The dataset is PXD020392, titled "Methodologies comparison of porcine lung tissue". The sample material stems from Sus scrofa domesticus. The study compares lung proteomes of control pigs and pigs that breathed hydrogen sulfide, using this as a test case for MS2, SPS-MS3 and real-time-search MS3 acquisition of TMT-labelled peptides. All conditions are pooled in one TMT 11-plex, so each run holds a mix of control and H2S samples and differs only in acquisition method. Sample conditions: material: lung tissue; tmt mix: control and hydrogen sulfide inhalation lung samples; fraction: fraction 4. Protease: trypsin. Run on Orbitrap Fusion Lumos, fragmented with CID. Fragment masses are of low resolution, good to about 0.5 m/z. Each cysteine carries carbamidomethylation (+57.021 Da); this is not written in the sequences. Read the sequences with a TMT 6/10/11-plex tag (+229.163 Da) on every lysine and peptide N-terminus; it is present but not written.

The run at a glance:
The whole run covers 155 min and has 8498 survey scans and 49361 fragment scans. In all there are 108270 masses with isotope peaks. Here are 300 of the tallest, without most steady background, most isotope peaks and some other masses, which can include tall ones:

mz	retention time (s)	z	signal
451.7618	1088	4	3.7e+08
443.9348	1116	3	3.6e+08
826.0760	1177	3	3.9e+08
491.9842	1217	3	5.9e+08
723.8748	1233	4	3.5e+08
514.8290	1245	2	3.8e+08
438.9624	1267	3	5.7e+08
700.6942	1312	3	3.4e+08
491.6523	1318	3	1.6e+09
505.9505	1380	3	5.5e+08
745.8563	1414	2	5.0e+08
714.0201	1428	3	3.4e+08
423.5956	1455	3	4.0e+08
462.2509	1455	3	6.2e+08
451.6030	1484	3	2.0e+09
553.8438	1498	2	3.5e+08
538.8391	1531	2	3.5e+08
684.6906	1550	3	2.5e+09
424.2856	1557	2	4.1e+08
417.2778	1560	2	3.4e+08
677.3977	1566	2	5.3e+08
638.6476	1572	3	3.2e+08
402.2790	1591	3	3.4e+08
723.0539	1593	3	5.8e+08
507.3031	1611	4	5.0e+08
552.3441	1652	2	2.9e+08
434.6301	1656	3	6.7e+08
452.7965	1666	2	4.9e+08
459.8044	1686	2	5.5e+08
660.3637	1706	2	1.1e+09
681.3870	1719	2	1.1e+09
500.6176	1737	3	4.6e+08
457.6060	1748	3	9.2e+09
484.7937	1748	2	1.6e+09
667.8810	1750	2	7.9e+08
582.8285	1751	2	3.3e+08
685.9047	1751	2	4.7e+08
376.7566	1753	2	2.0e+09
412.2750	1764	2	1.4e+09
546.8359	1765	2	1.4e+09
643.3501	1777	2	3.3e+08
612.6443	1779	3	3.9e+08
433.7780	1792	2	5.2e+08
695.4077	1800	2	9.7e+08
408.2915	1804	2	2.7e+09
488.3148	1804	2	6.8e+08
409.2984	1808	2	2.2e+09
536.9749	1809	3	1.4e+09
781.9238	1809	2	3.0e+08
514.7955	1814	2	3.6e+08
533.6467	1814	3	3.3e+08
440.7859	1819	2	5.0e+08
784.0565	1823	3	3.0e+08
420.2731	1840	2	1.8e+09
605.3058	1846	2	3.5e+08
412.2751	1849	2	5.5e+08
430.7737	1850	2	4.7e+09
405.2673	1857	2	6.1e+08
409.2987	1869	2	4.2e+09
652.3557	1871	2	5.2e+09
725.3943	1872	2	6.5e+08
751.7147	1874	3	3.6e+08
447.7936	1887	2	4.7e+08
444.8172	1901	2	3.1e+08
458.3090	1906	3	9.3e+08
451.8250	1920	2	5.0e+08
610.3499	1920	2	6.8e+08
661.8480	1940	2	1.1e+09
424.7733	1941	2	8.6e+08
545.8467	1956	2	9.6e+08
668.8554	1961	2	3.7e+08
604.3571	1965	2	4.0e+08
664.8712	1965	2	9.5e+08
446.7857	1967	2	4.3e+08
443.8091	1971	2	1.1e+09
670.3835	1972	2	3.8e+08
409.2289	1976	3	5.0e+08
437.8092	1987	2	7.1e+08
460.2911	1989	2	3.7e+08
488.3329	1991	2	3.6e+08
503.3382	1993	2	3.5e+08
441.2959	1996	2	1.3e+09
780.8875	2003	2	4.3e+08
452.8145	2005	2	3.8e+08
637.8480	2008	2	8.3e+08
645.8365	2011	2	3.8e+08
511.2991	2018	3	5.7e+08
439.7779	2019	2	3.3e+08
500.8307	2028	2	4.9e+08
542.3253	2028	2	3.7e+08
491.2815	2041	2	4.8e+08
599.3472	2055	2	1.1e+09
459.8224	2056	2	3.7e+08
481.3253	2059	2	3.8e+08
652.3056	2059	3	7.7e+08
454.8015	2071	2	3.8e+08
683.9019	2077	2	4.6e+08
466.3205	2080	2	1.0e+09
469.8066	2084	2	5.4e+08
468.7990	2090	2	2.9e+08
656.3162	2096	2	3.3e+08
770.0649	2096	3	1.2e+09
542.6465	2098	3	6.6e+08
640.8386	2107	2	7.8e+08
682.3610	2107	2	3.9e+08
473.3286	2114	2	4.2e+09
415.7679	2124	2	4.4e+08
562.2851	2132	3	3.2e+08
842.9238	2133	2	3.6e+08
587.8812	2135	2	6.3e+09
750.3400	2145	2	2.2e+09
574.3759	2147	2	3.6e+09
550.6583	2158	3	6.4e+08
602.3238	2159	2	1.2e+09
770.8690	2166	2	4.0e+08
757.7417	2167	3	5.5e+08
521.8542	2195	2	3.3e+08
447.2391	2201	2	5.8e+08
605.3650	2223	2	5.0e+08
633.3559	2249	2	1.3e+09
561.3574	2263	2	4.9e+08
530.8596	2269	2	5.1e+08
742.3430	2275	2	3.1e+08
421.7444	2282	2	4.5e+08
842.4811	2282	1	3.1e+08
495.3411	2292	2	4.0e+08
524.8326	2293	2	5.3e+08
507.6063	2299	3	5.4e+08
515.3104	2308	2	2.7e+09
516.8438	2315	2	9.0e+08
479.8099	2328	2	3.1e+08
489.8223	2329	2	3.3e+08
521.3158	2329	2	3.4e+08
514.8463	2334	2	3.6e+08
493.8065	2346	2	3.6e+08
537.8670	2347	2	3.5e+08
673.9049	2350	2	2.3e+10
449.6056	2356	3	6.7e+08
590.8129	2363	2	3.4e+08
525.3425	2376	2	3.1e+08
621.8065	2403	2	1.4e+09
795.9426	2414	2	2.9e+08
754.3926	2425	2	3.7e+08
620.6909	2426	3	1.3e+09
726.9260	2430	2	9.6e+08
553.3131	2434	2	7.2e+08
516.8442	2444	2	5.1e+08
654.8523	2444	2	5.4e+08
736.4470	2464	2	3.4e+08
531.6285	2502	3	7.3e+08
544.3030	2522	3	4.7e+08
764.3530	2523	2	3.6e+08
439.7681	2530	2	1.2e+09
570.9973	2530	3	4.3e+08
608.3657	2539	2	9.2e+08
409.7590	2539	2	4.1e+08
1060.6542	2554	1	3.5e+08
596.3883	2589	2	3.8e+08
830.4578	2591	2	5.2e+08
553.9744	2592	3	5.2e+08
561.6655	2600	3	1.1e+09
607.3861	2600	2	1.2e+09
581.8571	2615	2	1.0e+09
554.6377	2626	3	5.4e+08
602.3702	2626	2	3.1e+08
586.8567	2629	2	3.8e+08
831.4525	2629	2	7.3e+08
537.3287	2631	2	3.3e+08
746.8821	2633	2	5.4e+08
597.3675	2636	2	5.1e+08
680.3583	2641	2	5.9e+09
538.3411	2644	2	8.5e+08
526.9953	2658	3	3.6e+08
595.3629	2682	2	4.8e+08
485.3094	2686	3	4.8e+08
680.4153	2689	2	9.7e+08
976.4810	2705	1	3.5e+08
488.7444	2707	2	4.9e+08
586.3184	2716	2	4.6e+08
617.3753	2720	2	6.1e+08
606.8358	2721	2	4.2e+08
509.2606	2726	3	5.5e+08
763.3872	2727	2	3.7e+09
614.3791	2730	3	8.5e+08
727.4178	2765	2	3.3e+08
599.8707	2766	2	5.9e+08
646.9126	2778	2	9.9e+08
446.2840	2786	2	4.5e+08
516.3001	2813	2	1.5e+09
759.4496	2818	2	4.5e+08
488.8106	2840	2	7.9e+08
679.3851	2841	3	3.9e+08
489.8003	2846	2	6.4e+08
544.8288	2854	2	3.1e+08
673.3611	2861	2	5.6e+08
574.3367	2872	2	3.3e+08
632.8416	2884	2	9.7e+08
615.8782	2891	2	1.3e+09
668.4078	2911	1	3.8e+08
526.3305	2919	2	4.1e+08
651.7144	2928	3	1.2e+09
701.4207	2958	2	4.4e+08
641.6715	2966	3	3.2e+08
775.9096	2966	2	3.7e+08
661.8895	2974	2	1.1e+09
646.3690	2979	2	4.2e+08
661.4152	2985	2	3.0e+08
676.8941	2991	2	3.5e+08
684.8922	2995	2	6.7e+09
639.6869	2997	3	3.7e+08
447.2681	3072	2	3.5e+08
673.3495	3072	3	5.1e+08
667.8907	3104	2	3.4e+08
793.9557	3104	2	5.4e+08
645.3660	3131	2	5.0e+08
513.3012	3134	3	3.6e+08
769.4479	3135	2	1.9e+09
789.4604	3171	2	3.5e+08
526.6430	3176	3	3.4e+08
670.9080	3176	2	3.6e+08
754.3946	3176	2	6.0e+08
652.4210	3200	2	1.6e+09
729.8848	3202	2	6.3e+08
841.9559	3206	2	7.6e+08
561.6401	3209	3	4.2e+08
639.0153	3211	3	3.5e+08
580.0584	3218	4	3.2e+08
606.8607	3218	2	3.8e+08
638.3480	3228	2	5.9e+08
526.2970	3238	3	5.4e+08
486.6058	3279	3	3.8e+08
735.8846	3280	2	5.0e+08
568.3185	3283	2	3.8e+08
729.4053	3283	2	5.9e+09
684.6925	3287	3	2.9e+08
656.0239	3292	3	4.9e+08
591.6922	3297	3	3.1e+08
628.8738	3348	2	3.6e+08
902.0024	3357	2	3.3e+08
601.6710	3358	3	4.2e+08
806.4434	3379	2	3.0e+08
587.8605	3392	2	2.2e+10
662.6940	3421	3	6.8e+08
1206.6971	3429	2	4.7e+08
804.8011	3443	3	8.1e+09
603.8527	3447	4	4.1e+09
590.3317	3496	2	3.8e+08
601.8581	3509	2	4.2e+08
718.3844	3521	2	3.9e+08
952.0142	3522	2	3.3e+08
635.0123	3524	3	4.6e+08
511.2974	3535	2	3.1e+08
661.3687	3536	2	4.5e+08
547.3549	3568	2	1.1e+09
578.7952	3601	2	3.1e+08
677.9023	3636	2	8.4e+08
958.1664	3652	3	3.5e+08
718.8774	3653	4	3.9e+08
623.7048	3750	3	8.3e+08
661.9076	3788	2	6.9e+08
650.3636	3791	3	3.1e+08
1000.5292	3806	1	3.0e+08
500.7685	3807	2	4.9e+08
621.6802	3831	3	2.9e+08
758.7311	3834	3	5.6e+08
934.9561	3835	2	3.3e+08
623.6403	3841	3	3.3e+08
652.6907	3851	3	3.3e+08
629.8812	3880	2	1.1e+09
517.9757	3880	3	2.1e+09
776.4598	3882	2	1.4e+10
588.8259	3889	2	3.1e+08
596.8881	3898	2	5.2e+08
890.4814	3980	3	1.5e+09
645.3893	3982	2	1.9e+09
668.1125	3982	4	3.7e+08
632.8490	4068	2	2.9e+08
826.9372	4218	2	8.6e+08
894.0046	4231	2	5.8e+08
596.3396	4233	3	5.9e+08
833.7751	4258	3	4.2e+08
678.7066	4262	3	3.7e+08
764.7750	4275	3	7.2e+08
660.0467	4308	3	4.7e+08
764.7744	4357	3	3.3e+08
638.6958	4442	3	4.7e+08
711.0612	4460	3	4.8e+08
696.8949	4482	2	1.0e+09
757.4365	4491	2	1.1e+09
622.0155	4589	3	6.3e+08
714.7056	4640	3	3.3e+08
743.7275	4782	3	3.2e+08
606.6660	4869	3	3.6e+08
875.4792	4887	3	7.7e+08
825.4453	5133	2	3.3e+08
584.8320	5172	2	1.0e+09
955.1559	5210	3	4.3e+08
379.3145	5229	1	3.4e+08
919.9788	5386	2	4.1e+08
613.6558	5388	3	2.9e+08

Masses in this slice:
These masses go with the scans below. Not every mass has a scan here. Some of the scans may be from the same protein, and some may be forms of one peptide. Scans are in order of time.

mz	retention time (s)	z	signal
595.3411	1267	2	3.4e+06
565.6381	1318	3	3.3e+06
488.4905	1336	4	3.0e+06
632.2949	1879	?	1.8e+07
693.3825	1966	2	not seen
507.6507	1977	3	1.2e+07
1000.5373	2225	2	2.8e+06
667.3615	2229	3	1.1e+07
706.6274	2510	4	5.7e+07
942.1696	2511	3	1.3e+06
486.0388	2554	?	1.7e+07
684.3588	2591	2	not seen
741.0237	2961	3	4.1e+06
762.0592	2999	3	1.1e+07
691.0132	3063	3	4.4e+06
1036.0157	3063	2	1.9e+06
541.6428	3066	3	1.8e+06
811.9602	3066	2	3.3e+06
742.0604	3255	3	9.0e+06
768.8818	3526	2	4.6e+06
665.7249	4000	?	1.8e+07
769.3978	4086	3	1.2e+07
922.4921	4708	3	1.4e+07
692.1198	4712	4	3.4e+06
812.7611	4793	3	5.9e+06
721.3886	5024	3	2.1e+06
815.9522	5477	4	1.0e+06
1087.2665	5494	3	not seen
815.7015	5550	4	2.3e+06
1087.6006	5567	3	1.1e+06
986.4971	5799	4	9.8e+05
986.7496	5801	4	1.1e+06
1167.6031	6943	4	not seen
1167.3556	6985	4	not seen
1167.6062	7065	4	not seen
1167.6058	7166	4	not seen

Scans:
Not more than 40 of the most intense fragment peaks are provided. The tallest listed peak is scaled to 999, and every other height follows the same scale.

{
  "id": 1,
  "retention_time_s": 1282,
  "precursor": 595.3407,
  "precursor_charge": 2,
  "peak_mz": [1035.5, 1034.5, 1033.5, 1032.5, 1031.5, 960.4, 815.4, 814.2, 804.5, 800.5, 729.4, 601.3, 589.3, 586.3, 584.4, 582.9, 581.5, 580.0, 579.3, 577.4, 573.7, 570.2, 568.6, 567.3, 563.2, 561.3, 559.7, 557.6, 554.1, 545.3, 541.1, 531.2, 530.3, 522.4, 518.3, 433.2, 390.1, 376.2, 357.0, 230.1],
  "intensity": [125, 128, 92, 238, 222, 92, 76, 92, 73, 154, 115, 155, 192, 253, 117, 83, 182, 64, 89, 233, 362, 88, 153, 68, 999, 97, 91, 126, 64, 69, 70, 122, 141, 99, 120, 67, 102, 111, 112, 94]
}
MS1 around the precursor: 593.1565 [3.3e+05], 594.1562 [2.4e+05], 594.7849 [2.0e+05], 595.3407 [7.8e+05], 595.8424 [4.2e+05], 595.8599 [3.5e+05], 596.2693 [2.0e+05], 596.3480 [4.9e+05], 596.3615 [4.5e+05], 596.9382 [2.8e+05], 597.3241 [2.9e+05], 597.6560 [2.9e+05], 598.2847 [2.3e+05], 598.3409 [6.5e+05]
Assigned peaks: {"376.2": "y1", "601.3": "y3", "729.4": "y5", "800.5": "y6", "390.1": "b1", "518.3": "b3", "589.3": "b4", "433.2": "a2", "586.3": "precursor-18^2+"}
Peptide call: CAGAPQK (leaning, 75%)

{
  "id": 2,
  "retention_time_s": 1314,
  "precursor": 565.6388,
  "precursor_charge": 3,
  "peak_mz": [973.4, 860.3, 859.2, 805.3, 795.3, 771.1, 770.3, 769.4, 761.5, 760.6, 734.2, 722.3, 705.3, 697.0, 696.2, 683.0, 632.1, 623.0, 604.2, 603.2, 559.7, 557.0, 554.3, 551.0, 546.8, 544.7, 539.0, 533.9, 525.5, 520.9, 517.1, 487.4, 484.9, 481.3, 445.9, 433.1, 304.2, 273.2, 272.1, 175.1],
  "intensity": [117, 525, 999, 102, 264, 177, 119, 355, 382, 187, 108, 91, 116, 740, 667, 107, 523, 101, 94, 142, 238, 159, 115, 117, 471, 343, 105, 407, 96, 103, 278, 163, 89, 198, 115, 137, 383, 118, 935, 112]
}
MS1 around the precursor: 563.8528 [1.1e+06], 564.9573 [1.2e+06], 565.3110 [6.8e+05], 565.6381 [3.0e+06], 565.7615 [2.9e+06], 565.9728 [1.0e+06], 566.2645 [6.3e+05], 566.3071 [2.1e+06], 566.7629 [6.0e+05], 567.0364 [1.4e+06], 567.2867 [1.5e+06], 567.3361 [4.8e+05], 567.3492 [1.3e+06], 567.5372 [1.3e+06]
Assigned peaks: {"175.1": "y1", "304.2": "y2", "433.1": "y3", "734.2": "y6", "805.3": "y7", "973.4": "y9", "487.4": "y9^2+", "722.3": "b5", "445.9": "b7^2+", "481.3": "b8^2+", "517.1": "b9^2+", "632.1": "b11^2+", "696.2": "b12^2+", "705.3": "b5-17", "623.0": "b11-18^2+", "559.7": "precursor-18^3+"}
Peptide call: RPPAAPAAATEEER (confident, 99%)

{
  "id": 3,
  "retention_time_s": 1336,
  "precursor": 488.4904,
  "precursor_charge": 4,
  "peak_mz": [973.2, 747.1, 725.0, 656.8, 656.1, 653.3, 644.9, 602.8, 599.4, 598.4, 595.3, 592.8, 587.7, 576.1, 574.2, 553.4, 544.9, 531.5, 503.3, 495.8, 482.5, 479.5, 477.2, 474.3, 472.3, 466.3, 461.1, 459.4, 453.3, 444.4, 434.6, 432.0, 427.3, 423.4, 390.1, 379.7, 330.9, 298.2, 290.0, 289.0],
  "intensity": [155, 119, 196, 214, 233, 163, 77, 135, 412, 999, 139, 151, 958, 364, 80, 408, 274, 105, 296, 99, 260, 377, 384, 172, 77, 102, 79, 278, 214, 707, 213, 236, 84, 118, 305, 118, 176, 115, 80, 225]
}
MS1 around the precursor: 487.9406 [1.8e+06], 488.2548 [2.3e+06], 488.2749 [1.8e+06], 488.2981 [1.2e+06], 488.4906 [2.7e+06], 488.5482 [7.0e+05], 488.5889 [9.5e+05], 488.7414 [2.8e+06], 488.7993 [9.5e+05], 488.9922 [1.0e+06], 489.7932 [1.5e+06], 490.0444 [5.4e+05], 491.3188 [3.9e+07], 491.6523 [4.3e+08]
Assigned peaks: {"289.0": "y2", "390.1": "y3", "503.3": "y4", "427.3": "y8^2+", "495.8": "y9^2+", "330.9": "y9^3+", "553.4": "y10^2+", "602.8": "y11^2+", "459.4": "y13^3+", "461.1": "b2", "576.1": "b3", "747.1": "b5", "656.1": "b11^2+", "725.0": "b12^2+"}
Peptide call: ACDGNVDHAAAHITNR (confident, 99%)

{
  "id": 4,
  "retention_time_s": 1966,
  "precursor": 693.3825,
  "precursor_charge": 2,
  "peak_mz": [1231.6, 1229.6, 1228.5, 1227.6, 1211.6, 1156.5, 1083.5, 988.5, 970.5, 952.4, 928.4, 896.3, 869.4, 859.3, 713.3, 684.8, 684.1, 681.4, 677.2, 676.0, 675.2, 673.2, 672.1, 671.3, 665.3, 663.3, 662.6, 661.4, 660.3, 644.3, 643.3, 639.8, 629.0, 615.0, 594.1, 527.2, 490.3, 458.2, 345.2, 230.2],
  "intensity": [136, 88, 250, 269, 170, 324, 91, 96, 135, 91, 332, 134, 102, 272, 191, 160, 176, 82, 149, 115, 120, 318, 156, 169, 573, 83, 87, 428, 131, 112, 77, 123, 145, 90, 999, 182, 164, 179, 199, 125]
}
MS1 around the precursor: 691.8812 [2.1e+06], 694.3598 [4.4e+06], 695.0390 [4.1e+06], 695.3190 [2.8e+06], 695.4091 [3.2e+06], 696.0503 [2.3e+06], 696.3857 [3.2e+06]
Assigned peaks: {"673.2": "y6", "859.3": "y8", "988.5": "y9", "527.2": "b3", "713.3": "b5", "869.4": "b7", "970.5": "b8", "1083.5": "b9", "1211.6": "b10", "952.4": "b8-18", "684.1": "precursor-18^2+"}
Peptide call: PAEGEGVTLQR (confident, 99%)

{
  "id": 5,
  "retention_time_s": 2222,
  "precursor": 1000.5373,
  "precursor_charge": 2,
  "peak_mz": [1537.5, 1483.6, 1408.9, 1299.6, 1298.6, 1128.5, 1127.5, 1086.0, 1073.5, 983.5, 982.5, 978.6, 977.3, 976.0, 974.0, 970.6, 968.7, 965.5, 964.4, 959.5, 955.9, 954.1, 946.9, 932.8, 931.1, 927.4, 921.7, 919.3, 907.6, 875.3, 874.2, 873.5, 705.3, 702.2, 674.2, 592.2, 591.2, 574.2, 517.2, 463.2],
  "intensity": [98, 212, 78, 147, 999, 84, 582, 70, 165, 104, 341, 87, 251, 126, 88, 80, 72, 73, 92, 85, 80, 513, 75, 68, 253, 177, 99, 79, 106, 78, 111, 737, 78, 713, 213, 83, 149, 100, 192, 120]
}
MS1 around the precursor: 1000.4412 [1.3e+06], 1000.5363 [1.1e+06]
Assigned peaks: {"463.2": "y2", "705.3": "y4", "873.5": "y6", "1073.5": "y8", "1298.6": "y10", "1483.6": "y12", "517.2": "b3", "574.2": "b4", "702.2": "b5", "927.4": "b7", "1127.5": "b9", "674.2": "a5", "970.6": "a8", "1128.5": "b9 iso1", "1299.6": "y10 iso1"}
Peptide call: SAEGQPQAEPALESK (confident, 99%)

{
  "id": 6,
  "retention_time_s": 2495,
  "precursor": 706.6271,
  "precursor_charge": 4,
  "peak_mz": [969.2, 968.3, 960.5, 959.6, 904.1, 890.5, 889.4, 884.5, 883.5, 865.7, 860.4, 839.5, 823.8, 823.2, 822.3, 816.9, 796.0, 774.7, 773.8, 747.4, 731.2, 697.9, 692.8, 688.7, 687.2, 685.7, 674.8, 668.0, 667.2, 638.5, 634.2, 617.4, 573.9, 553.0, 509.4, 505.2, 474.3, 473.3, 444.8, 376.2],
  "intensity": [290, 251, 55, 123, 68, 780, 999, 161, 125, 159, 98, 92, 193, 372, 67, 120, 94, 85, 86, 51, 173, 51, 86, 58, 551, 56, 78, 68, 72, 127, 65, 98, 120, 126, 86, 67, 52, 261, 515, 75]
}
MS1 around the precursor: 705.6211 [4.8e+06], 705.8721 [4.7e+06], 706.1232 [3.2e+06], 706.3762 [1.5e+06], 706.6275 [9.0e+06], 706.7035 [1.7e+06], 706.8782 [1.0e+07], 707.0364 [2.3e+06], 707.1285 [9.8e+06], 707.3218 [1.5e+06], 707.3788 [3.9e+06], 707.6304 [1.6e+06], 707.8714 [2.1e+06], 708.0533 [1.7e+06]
Assigned peaks: {"376.2": "y1", "505.2": "y2", "634.2": "y3", "747.4": "y4", "553.0": "y5^2+", "839.5": "y10^2+", "904.1": "y11^2+", "968.3": "y12^2+", "444.8": "b4^2+", "509.4": "b5^2+", "573.9": "b6^2+", "638.5": "b7^2+", "796.0": "b10^2+", "860.4": "b11^2+", "959.6": "y12-18^2+", "617.4": "y3-17 or y6^2+", "731.2": "b9^2+ or b13^3+"}
Peptide call: EKGDEEEEGEEKLEEK (confident, 99%)

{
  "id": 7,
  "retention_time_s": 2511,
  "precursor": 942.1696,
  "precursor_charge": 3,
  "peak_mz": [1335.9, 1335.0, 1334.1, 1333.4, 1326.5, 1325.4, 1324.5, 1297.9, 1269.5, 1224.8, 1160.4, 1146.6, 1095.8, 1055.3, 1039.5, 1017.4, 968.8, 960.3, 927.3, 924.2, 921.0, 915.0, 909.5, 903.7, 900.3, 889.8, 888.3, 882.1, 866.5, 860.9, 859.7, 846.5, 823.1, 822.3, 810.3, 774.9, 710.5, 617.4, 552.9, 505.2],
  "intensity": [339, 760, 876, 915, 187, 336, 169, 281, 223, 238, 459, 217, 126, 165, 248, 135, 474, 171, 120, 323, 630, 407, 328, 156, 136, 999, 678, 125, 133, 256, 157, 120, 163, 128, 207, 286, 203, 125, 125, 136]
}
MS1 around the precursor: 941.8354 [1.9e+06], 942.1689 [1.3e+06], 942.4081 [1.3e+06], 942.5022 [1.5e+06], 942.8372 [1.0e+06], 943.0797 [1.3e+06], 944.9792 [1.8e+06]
Assigned peaks: {"505.2": "y2", "552.9": "y5^2+", "710.5": "y8^2+", "774.9": "y9^2+", "968.8": "y12^2+", "888.3": "b4", "1146.6": "b6", "860.9": "b11^2+", "1039.5": "b12^2+", "1095.8": "b13^2+", "1160.4": "b14^2+", "1224.8": "b15^2+", "617.4": "y6^2+ or y3-17"}
Peptide call: EKGDEEEEGEEKLEEK via the M+1 peak (confident, 99%)

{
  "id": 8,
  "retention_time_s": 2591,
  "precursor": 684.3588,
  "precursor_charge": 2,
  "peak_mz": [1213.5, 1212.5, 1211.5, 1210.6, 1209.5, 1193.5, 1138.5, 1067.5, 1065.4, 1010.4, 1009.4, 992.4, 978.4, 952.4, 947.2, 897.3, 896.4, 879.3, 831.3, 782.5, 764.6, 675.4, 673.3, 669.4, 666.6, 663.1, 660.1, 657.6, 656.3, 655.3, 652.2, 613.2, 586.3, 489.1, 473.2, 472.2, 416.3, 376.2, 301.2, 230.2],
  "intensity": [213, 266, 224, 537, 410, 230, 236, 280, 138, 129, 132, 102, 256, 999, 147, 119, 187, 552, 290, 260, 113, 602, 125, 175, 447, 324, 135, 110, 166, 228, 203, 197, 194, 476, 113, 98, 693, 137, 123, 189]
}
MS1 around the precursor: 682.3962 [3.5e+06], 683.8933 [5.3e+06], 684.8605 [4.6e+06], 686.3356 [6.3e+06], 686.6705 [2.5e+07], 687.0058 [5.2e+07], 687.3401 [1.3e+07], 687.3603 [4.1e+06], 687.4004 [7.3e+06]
Assigned peaks: {"952.4": "y9", "1067.5": "y10", "301.2": "b1", "416.3": "b2", "473.2": "b3", "586.3": "b4", "673.3": "b5", "831.3": "b7", "978.4": "b8", "1065.4": "b9", "1193.5": "b10", "655.3": "b5-18", "675.4": "precursor-18^2+"}
Peptide call: ADGISSAFSQR (confident, 99%)

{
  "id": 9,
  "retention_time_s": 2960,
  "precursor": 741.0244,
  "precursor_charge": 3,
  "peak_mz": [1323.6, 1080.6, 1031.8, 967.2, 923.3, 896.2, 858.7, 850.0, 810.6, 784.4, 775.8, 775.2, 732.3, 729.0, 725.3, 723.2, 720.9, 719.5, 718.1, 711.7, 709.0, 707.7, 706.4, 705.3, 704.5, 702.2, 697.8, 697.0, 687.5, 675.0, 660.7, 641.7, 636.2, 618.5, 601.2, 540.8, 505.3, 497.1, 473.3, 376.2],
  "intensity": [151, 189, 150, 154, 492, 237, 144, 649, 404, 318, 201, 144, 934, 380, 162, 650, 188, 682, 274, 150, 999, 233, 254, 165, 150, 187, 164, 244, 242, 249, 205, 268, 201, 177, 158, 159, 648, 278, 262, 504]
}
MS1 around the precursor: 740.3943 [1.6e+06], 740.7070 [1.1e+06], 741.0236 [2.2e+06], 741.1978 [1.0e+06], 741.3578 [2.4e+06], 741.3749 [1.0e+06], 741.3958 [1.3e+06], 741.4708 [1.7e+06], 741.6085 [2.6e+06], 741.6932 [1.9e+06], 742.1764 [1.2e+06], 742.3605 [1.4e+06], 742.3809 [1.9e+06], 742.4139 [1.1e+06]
Assigned peaks: {"376.2": "y1", "505.3": "y2", "636.2": "y3", "723.2": "y4", "810.6": "y5", "896.2": "b6", "967.2": "b7", "1080.6": "b8", "540.8": "b8^2+", "641.7": "b10^2+", "858.7": "b14^2+", "923.3": "b15^2+", "784.4": "b13-18^2+", "850.0": "b14-18^2+", "705.3": "y4-18 or a5", "706.4": "b11^2+ or y4-17"}
Peptide call: ASEDTYALDSESSMEK (confident, 99%)

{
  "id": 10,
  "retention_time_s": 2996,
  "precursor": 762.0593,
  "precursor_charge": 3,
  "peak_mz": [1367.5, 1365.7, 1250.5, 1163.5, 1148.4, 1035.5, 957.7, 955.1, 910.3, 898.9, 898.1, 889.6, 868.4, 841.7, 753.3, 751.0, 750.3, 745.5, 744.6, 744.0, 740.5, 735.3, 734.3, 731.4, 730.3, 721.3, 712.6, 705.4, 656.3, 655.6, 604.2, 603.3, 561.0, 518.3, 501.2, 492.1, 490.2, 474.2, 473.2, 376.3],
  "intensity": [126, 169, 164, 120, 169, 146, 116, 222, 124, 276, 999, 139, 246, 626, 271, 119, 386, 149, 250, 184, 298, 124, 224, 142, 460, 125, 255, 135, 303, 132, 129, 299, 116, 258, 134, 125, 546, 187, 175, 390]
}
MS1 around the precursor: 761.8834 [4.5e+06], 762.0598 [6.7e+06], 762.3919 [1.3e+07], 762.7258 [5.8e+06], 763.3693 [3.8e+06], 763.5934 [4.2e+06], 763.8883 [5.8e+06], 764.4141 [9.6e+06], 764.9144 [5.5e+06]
Assigned peaks: {"376.3": "y1", "490.2": "y2", "603.3": "y3", "1035.5": "b7", "518.3": "b7^2+", "1163.5": "b8", "841.7": "b12^2+", "898.1": "b13^2+", "955.1": "b14^2+", "473.2": "y2-17", "604.2": "y3 iso1"}
Peptide call: TSENM[+15.9949]NLQFENQLNK (fairly confident, 90%)

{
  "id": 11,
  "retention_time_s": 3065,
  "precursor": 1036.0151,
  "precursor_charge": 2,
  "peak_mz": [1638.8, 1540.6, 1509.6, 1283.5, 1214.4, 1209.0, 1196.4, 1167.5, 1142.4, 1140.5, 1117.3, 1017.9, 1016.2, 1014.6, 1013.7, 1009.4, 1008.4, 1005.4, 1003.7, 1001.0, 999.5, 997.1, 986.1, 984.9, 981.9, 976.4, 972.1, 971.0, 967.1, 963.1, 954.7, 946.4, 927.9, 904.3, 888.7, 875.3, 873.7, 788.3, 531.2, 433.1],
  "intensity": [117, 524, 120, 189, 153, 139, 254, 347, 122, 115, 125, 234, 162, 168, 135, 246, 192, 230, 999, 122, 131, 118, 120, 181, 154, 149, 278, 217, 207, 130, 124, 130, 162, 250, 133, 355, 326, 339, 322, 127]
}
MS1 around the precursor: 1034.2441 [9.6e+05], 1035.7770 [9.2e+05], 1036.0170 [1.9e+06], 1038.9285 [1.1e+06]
Assigned peaks: {"433.1": "y2", "788.3": "y5", "875.3": "y6", "1167.5": "y8", "1540.6": "y11", "531.2": "b3", "904.3": "b6", "1196.4": "b8", "1283.5": "b9", "1509.6": "b11"}
Peptide call: ATEPFEYESPEEGK (fairly confident, 90%)

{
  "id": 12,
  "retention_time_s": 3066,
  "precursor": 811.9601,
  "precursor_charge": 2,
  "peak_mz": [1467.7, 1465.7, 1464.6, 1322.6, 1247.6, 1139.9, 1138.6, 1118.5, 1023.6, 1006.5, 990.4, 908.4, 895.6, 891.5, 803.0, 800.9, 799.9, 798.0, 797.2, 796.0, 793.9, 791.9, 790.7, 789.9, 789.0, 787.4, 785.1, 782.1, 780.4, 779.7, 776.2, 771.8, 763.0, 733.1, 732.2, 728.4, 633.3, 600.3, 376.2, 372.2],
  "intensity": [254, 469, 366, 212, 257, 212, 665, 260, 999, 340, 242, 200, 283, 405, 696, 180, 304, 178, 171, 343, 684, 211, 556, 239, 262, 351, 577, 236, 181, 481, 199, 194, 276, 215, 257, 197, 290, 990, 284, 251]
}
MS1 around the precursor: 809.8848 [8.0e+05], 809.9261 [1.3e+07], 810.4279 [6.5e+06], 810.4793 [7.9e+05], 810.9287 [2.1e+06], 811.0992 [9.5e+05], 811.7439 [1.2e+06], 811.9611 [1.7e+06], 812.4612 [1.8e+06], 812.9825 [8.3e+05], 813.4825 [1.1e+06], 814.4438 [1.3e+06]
Assigned peaks: {"376.2": "y1", "633.3": "y3", "732.2": "y4", "895.6": "y5", "1023.6": "y6", "1138.6": "y7", "1322.6": "y9", "372.2": "b2", "600.3": "b4", "728.4": "b5", "891.5": "b6", "990.4": "b7", "1118.5": "b8", "1247.6": "b9", "1006.5": "y6-17", "803.0": "precursor-18^2+"}
Peptide call: AAIDQYVQEK (confident, 99%)

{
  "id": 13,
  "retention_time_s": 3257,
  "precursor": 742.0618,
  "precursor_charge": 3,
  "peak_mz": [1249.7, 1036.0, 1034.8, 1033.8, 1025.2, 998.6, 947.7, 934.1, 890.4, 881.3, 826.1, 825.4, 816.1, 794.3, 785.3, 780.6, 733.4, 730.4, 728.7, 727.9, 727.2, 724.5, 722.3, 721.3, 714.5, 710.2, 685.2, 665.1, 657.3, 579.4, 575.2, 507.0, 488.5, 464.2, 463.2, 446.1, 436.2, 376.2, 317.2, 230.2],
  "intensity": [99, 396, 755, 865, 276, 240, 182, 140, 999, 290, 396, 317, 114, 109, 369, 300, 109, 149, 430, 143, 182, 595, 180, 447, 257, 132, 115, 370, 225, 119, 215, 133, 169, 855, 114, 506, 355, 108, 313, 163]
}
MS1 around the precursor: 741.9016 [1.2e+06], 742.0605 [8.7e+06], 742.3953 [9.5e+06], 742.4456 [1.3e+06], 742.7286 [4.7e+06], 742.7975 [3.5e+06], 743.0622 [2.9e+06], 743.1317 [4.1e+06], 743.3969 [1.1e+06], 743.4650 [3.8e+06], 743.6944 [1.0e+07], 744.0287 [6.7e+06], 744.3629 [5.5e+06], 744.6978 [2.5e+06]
Assigned peaks: {"376.2": "y1", "463.2": "y2", "665.1": "y4", "794.3": "y5", "1249.7": "y10", "825.4": "y13^2+", "890.4": "y14^2+", "947.7": "y15^2+", "446.1": "b2", "575.2": "b3", "488.5": "b6^2+", "780.6": "b12^2+", "816.1": "b13^2+"}
Peptide call: TDEFPRPGSTLEAMSK (confident, 99%)

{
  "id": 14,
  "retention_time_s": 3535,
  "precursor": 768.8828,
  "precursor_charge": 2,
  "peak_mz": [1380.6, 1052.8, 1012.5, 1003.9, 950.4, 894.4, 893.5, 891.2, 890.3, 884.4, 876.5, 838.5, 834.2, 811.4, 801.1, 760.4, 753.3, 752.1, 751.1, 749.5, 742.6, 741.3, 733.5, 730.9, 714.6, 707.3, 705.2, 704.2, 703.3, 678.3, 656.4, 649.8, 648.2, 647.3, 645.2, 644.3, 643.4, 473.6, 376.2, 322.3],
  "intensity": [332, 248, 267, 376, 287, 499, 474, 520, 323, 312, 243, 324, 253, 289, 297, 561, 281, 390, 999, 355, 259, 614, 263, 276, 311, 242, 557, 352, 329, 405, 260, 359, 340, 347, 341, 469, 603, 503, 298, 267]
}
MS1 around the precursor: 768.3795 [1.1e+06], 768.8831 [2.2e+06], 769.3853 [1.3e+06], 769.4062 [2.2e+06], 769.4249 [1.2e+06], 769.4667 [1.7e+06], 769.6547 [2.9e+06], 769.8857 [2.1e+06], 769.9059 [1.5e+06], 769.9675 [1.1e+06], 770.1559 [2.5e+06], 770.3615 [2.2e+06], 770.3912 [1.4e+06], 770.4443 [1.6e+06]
Assigned peaks: {"647.3": "y5", "704.2": "b4", "890.3": "b6"}
Peptide call: EMVDADVELMR (tentative, 60%)

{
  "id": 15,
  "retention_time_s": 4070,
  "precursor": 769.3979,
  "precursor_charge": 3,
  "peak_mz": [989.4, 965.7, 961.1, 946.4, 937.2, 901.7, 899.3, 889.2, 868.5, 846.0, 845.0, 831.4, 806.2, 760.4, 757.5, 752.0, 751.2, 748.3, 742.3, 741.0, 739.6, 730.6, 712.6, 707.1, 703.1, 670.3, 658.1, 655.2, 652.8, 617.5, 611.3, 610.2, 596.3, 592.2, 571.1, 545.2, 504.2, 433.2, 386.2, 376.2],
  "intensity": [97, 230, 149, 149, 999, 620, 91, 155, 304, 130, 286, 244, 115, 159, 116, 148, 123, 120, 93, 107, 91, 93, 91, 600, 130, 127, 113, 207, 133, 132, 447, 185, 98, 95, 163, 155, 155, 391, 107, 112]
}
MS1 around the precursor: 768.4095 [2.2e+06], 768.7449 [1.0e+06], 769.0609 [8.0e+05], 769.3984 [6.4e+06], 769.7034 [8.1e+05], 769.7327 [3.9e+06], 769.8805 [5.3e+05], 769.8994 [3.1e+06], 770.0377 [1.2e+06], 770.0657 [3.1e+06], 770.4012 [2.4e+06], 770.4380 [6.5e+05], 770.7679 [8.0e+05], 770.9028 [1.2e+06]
Assigned peaks: {"386.2": "y4", "658.1": "y8", "739.6": "y15^2+", "670.3": "b4", "899.3": "b7", "652.8": "b10^2+", "703.1": "b11^2+", "961.1": "b17^2+", "989.4": "b18^2+", "752.0": "b12-18^2+", "571.1": "y7 or b3", "868.5": "y18^2+ or b14^2+"}
Peptide call: DLLVTGAYEITDQSGGAGGPR (fairly confident, 90%)

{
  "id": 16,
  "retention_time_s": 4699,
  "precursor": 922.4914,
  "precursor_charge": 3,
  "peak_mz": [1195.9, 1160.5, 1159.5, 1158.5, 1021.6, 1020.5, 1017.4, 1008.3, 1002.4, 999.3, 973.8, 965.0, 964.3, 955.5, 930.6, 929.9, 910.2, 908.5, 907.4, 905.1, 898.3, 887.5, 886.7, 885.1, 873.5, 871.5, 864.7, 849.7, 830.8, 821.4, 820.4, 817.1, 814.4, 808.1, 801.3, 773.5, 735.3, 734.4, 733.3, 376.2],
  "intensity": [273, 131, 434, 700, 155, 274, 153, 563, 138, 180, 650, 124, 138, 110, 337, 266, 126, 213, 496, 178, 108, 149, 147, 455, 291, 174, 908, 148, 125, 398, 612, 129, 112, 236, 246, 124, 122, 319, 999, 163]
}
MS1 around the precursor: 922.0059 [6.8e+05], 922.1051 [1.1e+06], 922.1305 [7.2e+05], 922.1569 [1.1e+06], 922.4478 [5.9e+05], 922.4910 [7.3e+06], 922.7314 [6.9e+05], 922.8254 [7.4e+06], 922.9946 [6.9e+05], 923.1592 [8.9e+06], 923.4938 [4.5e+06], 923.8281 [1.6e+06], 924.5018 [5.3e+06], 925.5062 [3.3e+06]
Assigned peaks: {"376.2": "y1", "733.3": "y4", "820.4": "y5", "907.4": "y6", "1020.5": "y7", "801.3": "b5", "1002.4": "b7", "1158.5": "b9", "773.5": "b13^2+", "817.1": "b14^2+", "929.9": "b16^2+", "973.8": "b17^2+", "1017.4": "b18^2+", "1195.9": "b21^2+", "898.3": "b6-17", "964.3": "b17-18^2+", "873.5": "b15^2+ or y15-18^2+", "734.4": "y4 iso1", "821.4": "y5 iso1", "908.5": "y6 iso1", "1021.6": "y7 iso1", "1159.5": "b9 iso1"}
Peptide call: VEDEVNSGVSQDGSLLSSPFLK (fairly confident, 90%)

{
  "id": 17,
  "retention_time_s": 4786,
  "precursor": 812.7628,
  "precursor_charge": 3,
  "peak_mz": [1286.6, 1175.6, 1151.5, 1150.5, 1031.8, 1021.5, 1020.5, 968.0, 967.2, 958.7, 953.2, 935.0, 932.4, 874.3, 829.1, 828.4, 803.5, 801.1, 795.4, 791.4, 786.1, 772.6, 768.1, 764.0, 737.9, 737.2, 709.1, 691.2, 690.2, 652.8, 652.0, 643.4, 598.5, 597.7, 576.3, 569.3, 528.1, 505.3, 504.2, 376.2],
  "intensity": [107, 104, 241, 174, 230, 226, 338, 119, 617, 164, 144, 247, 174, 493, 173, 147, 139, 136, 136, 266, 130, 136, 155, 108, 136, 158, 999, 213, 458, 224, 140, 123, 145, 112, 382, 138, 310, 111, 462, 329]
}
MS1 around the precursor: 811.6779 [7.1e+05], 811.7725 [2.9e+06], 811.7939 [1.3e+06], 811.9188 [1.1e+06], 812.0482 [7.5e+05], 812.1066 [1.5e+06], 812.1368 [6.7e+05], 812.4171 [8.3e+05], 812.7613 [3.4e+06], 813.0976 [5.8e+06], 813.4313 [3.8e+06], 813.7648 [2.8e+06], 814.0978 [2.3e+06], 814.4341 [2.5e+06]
Assigned peaks: {"376.2": "y1", "504.2": "y2", "690.2": "y3", "803.5": "y4", "1020.5": "y6", "932.4": "b7", "1175.6": "b9", "652.8": "b10^2+", "709.1": "b11^2+", "874.3": "b14^2+", "967.2": "b15^2+", "1286.6": "b10-17", "643.4": "b10-18^2+", "791.4": "a6", "505.3": "y2 iso1", "691.2": "y3 iso1", "1021.5": "y6 iso1"}
Peptide call: TMGSNVLDQQLGCLWQK (fairly confident, 90%)

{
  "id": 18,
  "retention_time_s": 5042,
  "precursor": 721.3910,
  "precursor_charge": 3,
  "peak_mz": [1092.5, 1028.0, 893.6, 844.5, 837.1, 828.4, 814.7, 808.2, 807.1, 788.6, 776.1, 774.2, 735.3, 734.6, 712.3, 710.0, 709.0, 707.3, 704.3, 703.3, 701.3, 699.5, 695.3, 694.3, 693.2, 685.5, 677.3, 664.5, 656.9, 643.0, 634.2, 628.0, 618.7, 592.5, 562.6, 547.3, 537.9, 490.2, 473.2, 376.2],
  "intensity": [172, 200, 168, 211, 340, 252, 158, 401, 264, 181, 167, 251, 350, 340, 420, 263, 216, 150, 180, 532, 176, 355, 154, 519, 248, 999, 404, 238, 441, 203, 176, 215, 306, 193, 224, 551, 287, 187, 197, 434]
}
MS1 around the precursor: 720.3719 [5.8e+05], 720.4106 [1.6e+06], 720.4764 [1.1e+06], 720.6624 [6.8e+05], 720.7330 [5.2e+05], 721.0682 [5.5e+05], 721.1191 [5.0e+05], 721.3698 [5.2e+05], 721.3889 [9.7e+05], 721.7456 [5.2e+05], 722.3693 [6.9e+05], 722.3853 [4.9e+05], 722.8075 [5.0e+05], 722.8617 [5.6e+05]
Assigned peaks: {"376.2": "y1", "490.2": "y2", "547.3": "y3", "694.3": "y4", "1092.5": "b8", "656.9": "b10^2+", "685.5": "b11^2+", "735.3": "b12^2+", "808.2": "b13^2+", "837.1": "b14^2+", "473.2": "y2-17", "537.9": "b8-18^2+"}
Peptide call: LSVEDFTAYGGVFGNK (fairly confident, 90%)

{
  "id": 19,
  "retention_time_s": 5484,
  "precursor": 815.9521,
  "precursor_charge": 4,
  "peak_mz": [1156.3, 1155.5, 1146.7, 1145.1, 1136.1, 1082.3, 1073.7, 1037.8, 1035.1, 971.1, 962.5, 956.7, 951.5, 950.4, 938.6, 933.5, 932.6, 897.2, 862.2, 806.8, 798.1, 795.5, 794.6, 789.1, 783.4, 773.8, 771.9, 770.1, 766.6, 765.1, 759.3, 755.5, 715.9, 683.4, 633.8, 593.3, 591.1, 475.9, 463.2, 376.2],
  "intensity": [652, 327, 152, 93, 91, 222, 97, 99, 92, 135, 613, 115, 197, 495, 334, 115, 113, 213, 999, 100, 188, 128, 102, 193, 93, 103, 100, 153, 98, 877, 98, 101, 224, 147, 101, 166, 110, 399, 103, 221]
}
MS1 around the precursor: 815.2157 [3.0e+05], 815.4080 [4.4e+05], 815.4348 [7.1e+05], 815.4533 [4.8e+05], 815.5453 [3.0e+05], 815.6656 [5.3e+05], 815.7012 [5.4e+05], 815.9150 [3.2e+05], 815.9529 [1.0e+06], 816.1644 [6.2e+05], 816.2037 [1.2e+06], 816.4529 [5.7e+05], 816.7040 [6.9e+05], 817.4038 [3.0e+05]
Assigned peaks: {"376.2": "y1", "463.2": "y2", "950.4": "y6", "475.9": "y6^2+", "755.5": "b5", "862.2": "b11^2+", "1082.3": "b15^2+", "1155.5": "b16^2+", "933.5": "y6-17", "1146.7": "b16-18^2+", "951.5": "y6 iso1"}
Peptide call: VILAEFDYNAKPLETFPFDQSK via the M+1 peak (fairly confident, 90%)

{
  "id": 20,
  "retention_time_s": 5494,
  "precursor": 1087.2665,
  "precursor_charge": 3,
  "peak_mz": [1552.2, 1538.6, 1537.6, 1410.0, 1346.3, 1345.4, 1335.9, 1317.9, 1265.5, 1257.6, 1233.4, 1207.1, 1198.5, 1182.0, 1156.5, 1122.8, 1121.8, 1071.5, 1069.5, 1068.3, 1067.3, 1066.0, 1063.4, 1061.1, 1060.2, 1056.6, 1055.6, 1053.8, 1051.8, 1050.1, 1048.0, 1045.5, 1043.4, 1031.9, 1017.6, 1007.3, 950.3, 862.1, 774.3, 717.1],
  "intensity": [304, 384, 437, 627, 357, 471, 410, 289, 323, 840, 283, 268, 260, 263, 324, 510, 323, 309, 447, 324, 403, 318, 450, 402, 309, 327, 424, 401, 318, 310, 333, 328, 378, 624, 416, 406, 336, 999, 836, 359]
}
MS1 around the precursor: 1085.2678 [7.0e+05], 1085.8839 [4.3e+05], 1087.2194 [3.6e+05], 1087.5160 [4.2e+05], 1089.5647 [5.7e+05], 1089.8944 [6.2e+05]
Assigned peaks: {"950.3": "y6", "1198.5": "y8", "1537.6": "y11", "1121.8": "y15^2+", "1317.9": "y18^2+", "1410.0": "y20^2+", "862.1": "b11^2+", "1538.6": "y11 iso1"}
Peptide call: VILAEFDYNAKPLETFPFDQSK (fairly confident, 90%)

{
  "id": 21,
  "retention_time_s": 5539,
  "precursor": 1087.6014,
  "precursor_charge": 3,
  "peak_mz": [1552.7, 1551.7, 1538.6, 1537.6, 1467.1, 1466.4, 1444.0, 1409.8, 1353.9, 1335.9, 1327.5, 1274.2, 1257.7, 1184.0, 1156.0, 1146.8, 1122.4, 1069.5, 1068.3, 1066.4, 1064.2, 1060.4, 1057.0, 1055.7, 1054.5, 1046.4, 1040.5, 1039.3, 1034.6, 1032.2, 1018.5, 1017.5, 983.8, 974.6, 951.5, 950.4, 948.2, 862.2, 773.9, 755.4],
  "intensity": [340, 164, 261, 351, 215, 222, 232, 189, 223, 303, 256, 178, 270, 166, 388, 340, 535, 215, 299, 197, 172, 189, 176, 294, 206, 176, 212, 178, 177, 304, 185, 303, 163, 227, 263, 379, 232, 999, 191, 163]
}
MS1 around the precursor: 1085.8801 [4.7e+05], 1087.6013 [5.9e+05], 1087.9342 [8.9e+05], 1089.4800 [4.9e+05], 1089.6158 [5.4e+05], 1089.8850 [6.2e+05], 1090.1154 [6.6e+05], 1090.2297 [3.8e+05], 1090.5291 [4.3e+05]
Assigned peaks: {"950.4": "y6", "1327.5": "y9", "1537.6": "y11", "948.2": "y12^2+", "983.8": "y13^2+", "1040.5": "y14^2+", "1122.4": "y15^2+", "1409.8": "y20^2+", "1466.4": "y21^2+", "755.4": "b5", "1017.5": "b7", "862.2": "b11^2+", "1156.0": "b16^2+", "974.6": "y13-18^2+", "1146.8": "b16-18^2+", "951.5": "y6 iso1", "1018.5": "b7 iso1", "1538.6": "y11 iso1"}
Peptide call: VILAEFDYNAKPLETFPFDQSK via the M+1 peak (fairly confident, 90%)

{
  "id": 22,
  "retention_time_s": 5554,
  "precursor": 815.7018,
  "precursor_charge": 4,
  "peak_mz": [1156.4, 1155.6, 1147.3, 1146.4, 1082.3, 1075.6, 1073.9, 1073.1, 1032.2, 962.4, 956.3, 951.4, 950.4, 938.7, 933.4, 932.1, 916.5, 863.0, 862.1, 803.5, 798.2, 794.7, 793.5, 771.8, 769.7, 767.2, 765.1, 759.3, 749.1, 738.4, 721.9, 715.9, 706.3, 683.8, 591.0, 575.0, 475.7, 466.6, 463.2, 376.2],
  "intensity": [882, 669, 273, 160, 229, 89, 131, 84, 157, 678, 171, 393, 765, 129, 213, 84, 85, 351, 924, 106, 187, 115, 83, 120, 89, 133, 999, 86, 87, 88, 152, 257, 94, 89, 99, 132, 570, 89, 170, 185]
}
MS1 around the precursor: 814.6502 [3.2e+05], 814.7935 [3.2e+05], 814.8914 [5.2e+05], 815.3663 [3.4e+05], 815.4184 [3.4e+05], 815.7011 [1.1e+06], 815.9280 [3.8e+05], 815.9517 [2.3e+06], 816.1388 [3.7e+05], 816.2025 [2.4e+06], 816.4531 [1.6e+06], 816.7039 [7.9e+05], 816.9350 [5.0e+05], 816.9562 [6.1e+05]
Assigned peaks: {"376.2": "y1", "463.2": "y2", "706.3": "y4", "950.4": "y6", "475.7": "y6^2+", "769.7": "y11^2+", "862.1": "b11^2+", "1082.3": "b15^2+", "1155.6": "b16^2+", "933.4": "y6-17", "1073.1": "b15-18^2+", "951.4": "y6 iso1"}
Peptide call: VILAEFDYNAKPLETFPFDQSK (fairly confident, 90%)

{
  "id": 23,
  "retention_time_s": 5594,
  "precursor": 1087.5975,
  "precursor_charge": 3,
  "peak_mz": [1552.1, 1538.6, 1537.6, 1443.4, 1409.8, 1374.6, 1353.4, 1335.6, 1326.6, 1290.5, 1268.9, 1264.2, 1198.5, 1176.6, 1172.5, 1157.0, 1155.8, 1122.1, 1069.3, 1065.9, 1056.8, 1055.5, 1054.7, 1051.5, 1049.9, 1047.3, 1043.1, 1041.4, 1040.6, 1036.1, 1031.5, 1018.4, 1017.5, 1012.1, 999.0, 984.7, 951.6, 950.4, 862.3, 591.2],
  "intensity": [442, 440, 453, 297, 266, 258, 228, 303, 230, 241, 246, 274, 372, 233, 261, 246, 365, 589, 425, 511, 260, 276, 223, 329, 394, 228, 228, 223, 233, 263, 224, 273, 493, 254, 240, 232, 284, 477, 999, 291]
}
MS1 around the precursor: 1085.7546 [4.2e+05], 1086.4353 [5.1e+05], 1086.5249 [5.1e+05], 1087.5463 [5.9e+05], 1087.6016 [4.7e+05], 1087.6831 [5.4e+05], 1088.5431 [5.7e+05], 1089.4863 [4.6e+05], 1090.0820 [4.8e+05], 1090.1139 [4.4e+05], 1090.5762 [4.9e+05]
Assigned peaks: {"591.2": "y3", "950.4": "y6", "1198.5": "y8", "1040.6": "y14^2+", "1122.1": "y15^2+", "1353.4": "y19^2+", "1409.8": "y20^2+", "1017.5": "b7", "862.3": "b11^2+", "1155.8": "b16^2+", "1335.6": "b19^2+", "1031.5": "b14^2+ or y14-18^2+", "1326.6": "b19-17^2+ or b19-18^2+", "951.6": "y6 iso1", "1018.4": "b7 iso1"}
Peptide call: VILAEFDYNAKPLETFPFDQSK via the M+1 peak (tentative, 60%)

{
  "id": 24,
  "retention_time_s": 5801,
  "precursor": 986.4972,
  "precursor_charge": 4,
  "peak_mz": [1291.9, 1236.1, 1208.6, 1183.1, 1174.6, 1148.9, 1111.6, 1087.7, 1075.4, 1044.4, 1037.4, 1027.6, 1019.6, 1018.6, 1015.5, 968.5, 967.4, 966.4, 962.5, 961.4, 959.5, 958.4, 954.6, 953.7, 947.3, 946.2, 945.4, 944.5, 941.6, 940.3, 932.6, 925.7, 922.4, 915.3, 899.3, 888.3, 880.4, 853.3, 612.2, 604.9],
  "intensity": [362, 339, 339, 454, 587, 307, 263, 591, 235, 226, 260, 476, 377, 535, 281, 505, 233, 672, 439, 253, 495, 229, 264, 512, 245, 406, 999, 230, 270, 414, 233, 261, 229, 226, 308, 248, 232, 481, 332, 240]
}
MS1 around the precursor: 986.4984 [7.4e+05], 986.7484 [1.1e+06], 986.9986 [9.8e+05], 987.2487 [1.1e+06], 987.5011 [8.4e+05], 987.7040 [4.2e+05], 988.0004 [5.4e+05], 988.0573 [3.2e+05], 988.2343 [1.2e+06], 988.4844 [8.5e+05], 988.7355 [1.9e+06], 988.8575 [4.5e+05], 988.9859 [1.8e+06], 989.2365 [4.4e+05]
Assigned peaks: {"612.2": "y5", "853.3": "y8", "1111.6": "y10", "1208.6": "y11", "604.9": "y11^2+", "945.4": "y18^2+", "1075.4": "y20^2+", "1148.9": "y21^2+", "1236.1": "y23^2+", "1087.7": "b9", "1174.6": "b10", "1027.6": "b19^2+", "922.4": "b8-18", "1018.6": "b19-18^2+ or y19^2+"}
Peptide call: AVLSPGSVFSPGSGSSFLFPPAESLSPEEPGSPPGWR (fairly confident, 90%)

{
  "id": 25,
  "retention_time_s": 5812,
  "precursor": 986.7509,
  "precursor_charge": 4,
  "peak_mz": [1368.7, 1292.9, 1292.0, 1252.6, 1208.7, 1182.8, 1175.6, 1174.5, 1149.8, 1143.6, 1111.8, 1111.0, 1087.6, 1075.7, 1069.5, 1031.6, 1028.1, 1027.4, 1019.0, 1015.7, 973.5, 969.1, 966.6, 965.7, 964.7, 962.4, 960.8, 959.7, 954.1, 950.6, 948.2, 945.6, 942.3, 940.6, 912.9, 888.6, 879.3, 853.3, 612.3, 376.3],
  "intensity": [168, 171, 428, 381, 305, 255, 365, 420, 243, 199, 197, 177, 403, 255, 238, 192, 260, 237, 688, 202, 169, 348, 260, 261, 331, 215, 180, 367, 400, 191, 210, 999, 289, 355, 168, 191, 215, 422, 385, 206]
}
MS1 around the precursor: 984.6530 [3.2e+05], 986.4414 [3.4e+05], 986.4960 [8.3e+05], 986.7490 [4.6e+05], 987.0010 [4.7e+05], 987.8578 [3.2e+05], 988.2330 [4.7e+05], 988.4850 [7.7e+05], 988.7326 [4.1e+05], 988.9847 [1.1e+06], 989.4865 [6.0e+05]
Assigned peaks: {"612.3": "y5", "853.3": "y8", "1208.7": "y11", "945.6": "y18^2+", "1019.0": "y19^2+", "1075.7": "y20^2+", "940.6": "b8", "1087.6": "b9", "1174.5": "b10", "954.1": "b18^2+", "1027.4": "b19^2+", "1368.7": "b26^2+", "1069.5": "b9-18", "1175.6": "b10 iso1"}
Peptide call: AVLSPGSVFSPGSGSSFLFPPAESLSPEEPGSPPGWR via the M+1 peak (fairly confident, 90%)

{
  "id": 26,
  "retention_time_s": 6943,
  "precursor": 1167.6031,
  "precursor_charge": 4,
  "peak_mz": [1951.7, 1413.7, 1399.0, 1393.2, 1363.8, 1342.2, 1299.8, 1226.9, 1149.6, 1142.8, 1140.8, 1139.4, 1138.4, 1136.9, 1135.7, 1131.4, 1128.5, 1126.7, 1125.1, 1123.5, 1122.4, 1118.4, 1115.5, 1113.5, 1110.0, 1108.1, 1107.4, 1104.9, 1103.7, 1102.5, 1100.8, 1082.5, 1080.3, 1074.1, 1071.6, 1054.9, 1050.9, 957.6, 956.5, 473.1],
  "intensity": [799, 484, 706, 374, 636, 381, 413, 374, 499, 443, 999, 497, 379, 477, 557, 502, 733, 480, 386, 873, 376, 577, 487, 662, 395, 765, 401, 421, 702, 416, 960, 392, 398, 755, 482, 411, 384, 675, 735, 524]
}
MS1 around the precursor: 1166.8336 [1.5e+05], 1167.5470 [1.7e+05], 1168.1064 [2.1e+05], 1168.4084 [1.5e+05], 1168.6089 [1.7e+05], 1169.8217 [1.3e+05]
Assigned peaks: no assignments
Peptide call: unidentified

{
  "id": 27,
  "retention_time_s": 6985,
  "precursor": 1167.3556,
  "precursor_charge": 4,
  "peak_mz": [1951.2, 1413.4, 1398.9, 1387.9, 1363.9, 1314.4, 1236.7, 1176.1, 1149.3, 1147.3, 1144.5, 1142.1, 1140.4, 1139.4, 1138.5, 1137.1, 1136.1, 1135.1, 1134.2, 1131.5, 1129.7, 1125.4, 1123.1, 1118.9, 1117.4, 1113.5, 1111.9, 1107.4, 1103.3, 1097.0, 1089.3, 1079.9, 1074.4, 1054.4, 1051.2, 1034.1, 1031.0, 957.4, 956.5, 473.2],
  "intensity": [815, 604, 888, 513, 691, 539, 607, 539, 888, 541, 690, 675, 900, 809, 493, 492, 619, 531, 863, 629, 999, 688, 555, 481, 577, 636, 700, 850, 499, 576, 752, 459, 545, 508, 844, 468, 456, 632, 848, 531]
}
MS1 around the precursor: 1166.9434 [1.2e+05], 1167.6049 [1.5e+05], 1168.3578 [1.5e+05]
Assigned peaks: {"473.2": "y4", "1129.7": "y10", "1051.2": "b16^2+", "1314.4": "b21^2+", "1363.9": "b22^2+", "1413.4": "b23^2+", "1951.2": "b33^2+"}
Peptide call: THLYTLILNPDNSFEILVDQAVVNSGNLLNDM[+15.9949]TPPVNPSR (tentative, 60%)

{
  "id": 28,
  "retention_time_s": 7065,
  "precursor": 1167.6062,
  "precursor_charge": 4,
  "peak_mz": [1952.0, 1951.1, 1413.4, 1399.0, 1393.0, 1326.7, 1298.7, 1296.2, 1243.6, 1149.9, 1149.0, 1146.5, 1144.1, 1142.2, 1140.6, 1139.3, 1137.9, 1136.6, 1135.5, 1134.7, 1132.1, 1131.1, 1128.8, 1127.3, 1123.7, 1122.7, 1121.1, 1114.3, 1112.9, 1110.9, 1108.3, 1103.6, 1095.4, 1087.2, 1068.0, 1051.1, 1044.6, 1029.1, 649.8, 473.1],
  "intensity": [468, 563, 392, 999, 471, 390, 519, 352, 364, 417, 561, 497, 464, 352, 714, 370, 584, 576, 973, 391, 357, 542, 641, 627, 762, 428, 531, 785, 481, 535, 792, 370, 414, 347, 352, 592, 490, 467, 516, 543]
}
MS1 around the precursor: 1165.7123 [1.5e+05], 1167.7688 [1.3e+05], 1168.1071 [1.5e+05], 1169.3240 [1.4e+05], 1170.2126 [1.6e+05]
Assigned peaks: {"473.1": "y4", "1243.6": "y11", "1298.7": "b9", "1051.1": "b16^2+", "1413.4": "b23^2+", "1951.1": "b33^2+"}
Peptide call: THLYTLILNPDNSFEILVDQAVVNSGNLLNDM[+15.9949]TPPVNPSR via the M+1 peak (tentative, 45%); or THLYTLILNPDNSFEILVDQAVVNSGNLLNDMTP[+15.9949]PVNPSR via the M+1 peak (doubtful, 5%); or THLYTLILNPDNSFEILVDQAVVNSGNLLNDMTPP[+15.9949]VNPSR via the M+1 peak (doubtful, 5%)

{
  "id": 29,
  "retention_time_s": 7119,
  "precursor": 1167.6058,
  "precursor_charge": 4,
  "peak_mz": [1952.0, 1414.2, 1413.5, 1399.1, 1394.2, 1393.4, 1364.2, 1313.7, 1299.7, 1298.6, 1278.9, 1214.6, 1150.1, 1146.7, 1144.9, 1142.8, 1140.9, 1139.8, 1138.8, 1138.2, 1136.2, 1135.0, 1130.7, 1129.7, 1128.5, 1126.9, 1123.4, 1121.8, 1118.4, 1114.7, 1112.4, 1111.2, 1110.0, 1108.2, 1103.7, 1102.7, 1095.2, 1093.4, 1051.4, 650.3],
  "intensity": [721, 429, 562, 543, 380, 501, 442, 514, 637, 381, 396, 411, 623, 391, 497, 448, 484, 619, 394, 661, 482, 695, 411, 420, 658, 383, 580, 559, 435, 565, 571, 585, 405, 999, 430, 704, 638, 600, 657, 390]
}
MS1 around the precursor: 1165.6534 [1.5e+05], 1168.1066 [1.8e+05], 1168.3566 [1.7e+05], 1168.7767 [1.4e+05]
Assigned peaks: no assignments
Peptide call: not identified

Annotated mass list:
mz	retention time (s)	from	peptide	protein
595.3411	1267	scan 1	CAGAPQK (uncertain)	SQOR, if the peptide is right
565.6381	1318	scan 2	RPPAAPAAATEEER	SLC7A5
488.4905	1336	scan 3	ACDGNVDHAAAHITNR	NUB1
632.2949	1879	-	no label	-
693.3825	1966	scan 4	PAEGEGVTLQR	SLC7A5
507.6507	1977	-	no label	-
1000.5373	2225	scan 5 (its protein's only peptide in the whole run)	SAEGQPQAEPALESK	CAVIN3 (rests on one peptide)
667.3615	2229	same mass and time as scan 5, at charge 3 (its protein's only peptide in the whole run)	SAEGQPQAEPALESK	CAVIN3 (rests on one peptide)
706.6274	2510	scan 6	EKGDEEEEGEEKLEEK	CANX
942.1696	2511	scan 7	EKGDEEEEGEEKLEEK via the M+1 peak	CANX
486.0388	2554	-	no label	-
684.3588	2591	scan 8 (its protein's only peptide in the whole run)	ADGISSAFSQR	Integrin alpha-4 (A0A8D1GNJ6) (rests on one peptide)
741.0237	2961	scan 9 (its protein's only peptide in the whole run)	ASEDTYALDSESSMEK	PES1 (rests on one peptide)
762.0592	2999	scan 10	TSENM[+15.9949]NLQFENQLNK	CCAR1
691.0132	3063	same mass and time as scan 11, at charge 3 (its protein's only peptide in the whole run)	ATEPFEYESPEEGK	Myeloid cell nuclear differentiation antigen (A0A8D0W709) (rests on one peptide)
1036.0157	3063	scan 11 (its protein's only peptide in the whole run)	ATEPFEYESPEEGK	Myeloid cell nuclear differentiation antigen (A0A8D0W709) (rests on one peptide)
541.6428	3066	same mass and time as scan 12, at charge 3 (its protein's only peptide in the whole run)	AAIDQYVQEK	Translation initiation factor eIF2B subunit delta (A0A480YH90) (rests on one peptide)
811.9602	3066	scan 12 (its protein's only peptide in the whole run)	AAIDQYVQEK	Translation initiation factor eIF2B subunit delta (A0A480YH90) (rests on one peptide)
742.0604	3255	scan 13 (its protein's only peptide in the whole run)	TDEFPRPGSTLEAMSK	ACAT2 (rests on one peptide)
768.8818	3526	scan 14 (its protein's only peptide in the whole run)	EMVDADVELMR (uncertain)	GDP-mannose 4,6-dehydratase (A0A8D0N0M0), if the peptide is right (rests on one peptide)
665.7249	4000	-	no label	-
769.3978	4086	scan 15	DLLVTGAYEITDQSGGAGGPR	TMED10
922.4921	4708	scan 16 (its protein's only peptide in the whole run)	VEDEVNSGVSQDGSLLSSPFLK	Uncharacterized protein (A0A5G2R965) (rests on one peptide)
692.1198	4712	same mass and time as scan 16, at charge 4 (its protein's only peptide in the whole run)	VEDEVNSGVSQDGSLLSSPFLK	Uncharacterized protein (A0A5G2R965) (rests on one peptide)
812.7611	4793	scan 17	TMGSNVLDQQLGCLWQK	WDR1
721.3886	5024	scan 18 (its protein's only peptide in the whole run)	LSVEDFTAYGGVFGNK	ATP6AP1 (rests on one peptide)
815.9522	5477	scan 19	VILAEFDYNAKPLETFPFDQSK via the M+1 peak	SQOR
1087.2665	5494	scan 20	VILAEFDYNAKPLETFPFDQSK	SQOR
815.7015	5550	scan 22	VILAEFDYNAKPLETFPFDQSK	SQOR
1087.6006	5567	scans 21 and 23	VILAEFDYNAKPLETFPFDQSK via the M+1 peak	SQOR
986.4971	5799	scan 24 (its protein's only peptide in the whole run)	AVLSPGSVFSPGSGSSFLFPPAESLSPEEPGSPPGWR	Kinase (A0A8D0MY80) (rests on one peptide)
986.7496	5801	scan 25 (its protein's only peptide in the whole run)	AVLSPGSVFSPGSGSSFLFPPAESLSPEEPGSPPGWR via the M+1 peak	Kinase (A0A8D0MY80) (rests on one peptide)
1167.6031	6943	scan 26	no label	-
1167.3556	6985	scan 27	THLYTLILNPDNSFEILVDQAVVNSGNLLNDM[+15.9949]TPPVNPSR (uncertain)	CANX, if the peptide is right
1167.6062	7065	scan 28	THLYTLILNPDNSFEILVDQAVVNSGNLLNDM[+15.9949]TPPVNPSR via the M+1 peak (only a guess)	CANX, if the peptide is right
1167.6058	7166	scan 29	no label	-

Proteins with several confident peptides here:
- Scans 2 and 4: 2 peptides of Large neutral amino acids transporter small subunit 1 (SLC7A5, K9IVK6). These scans cover residues 9-22 and 33-43 of its 502 residues.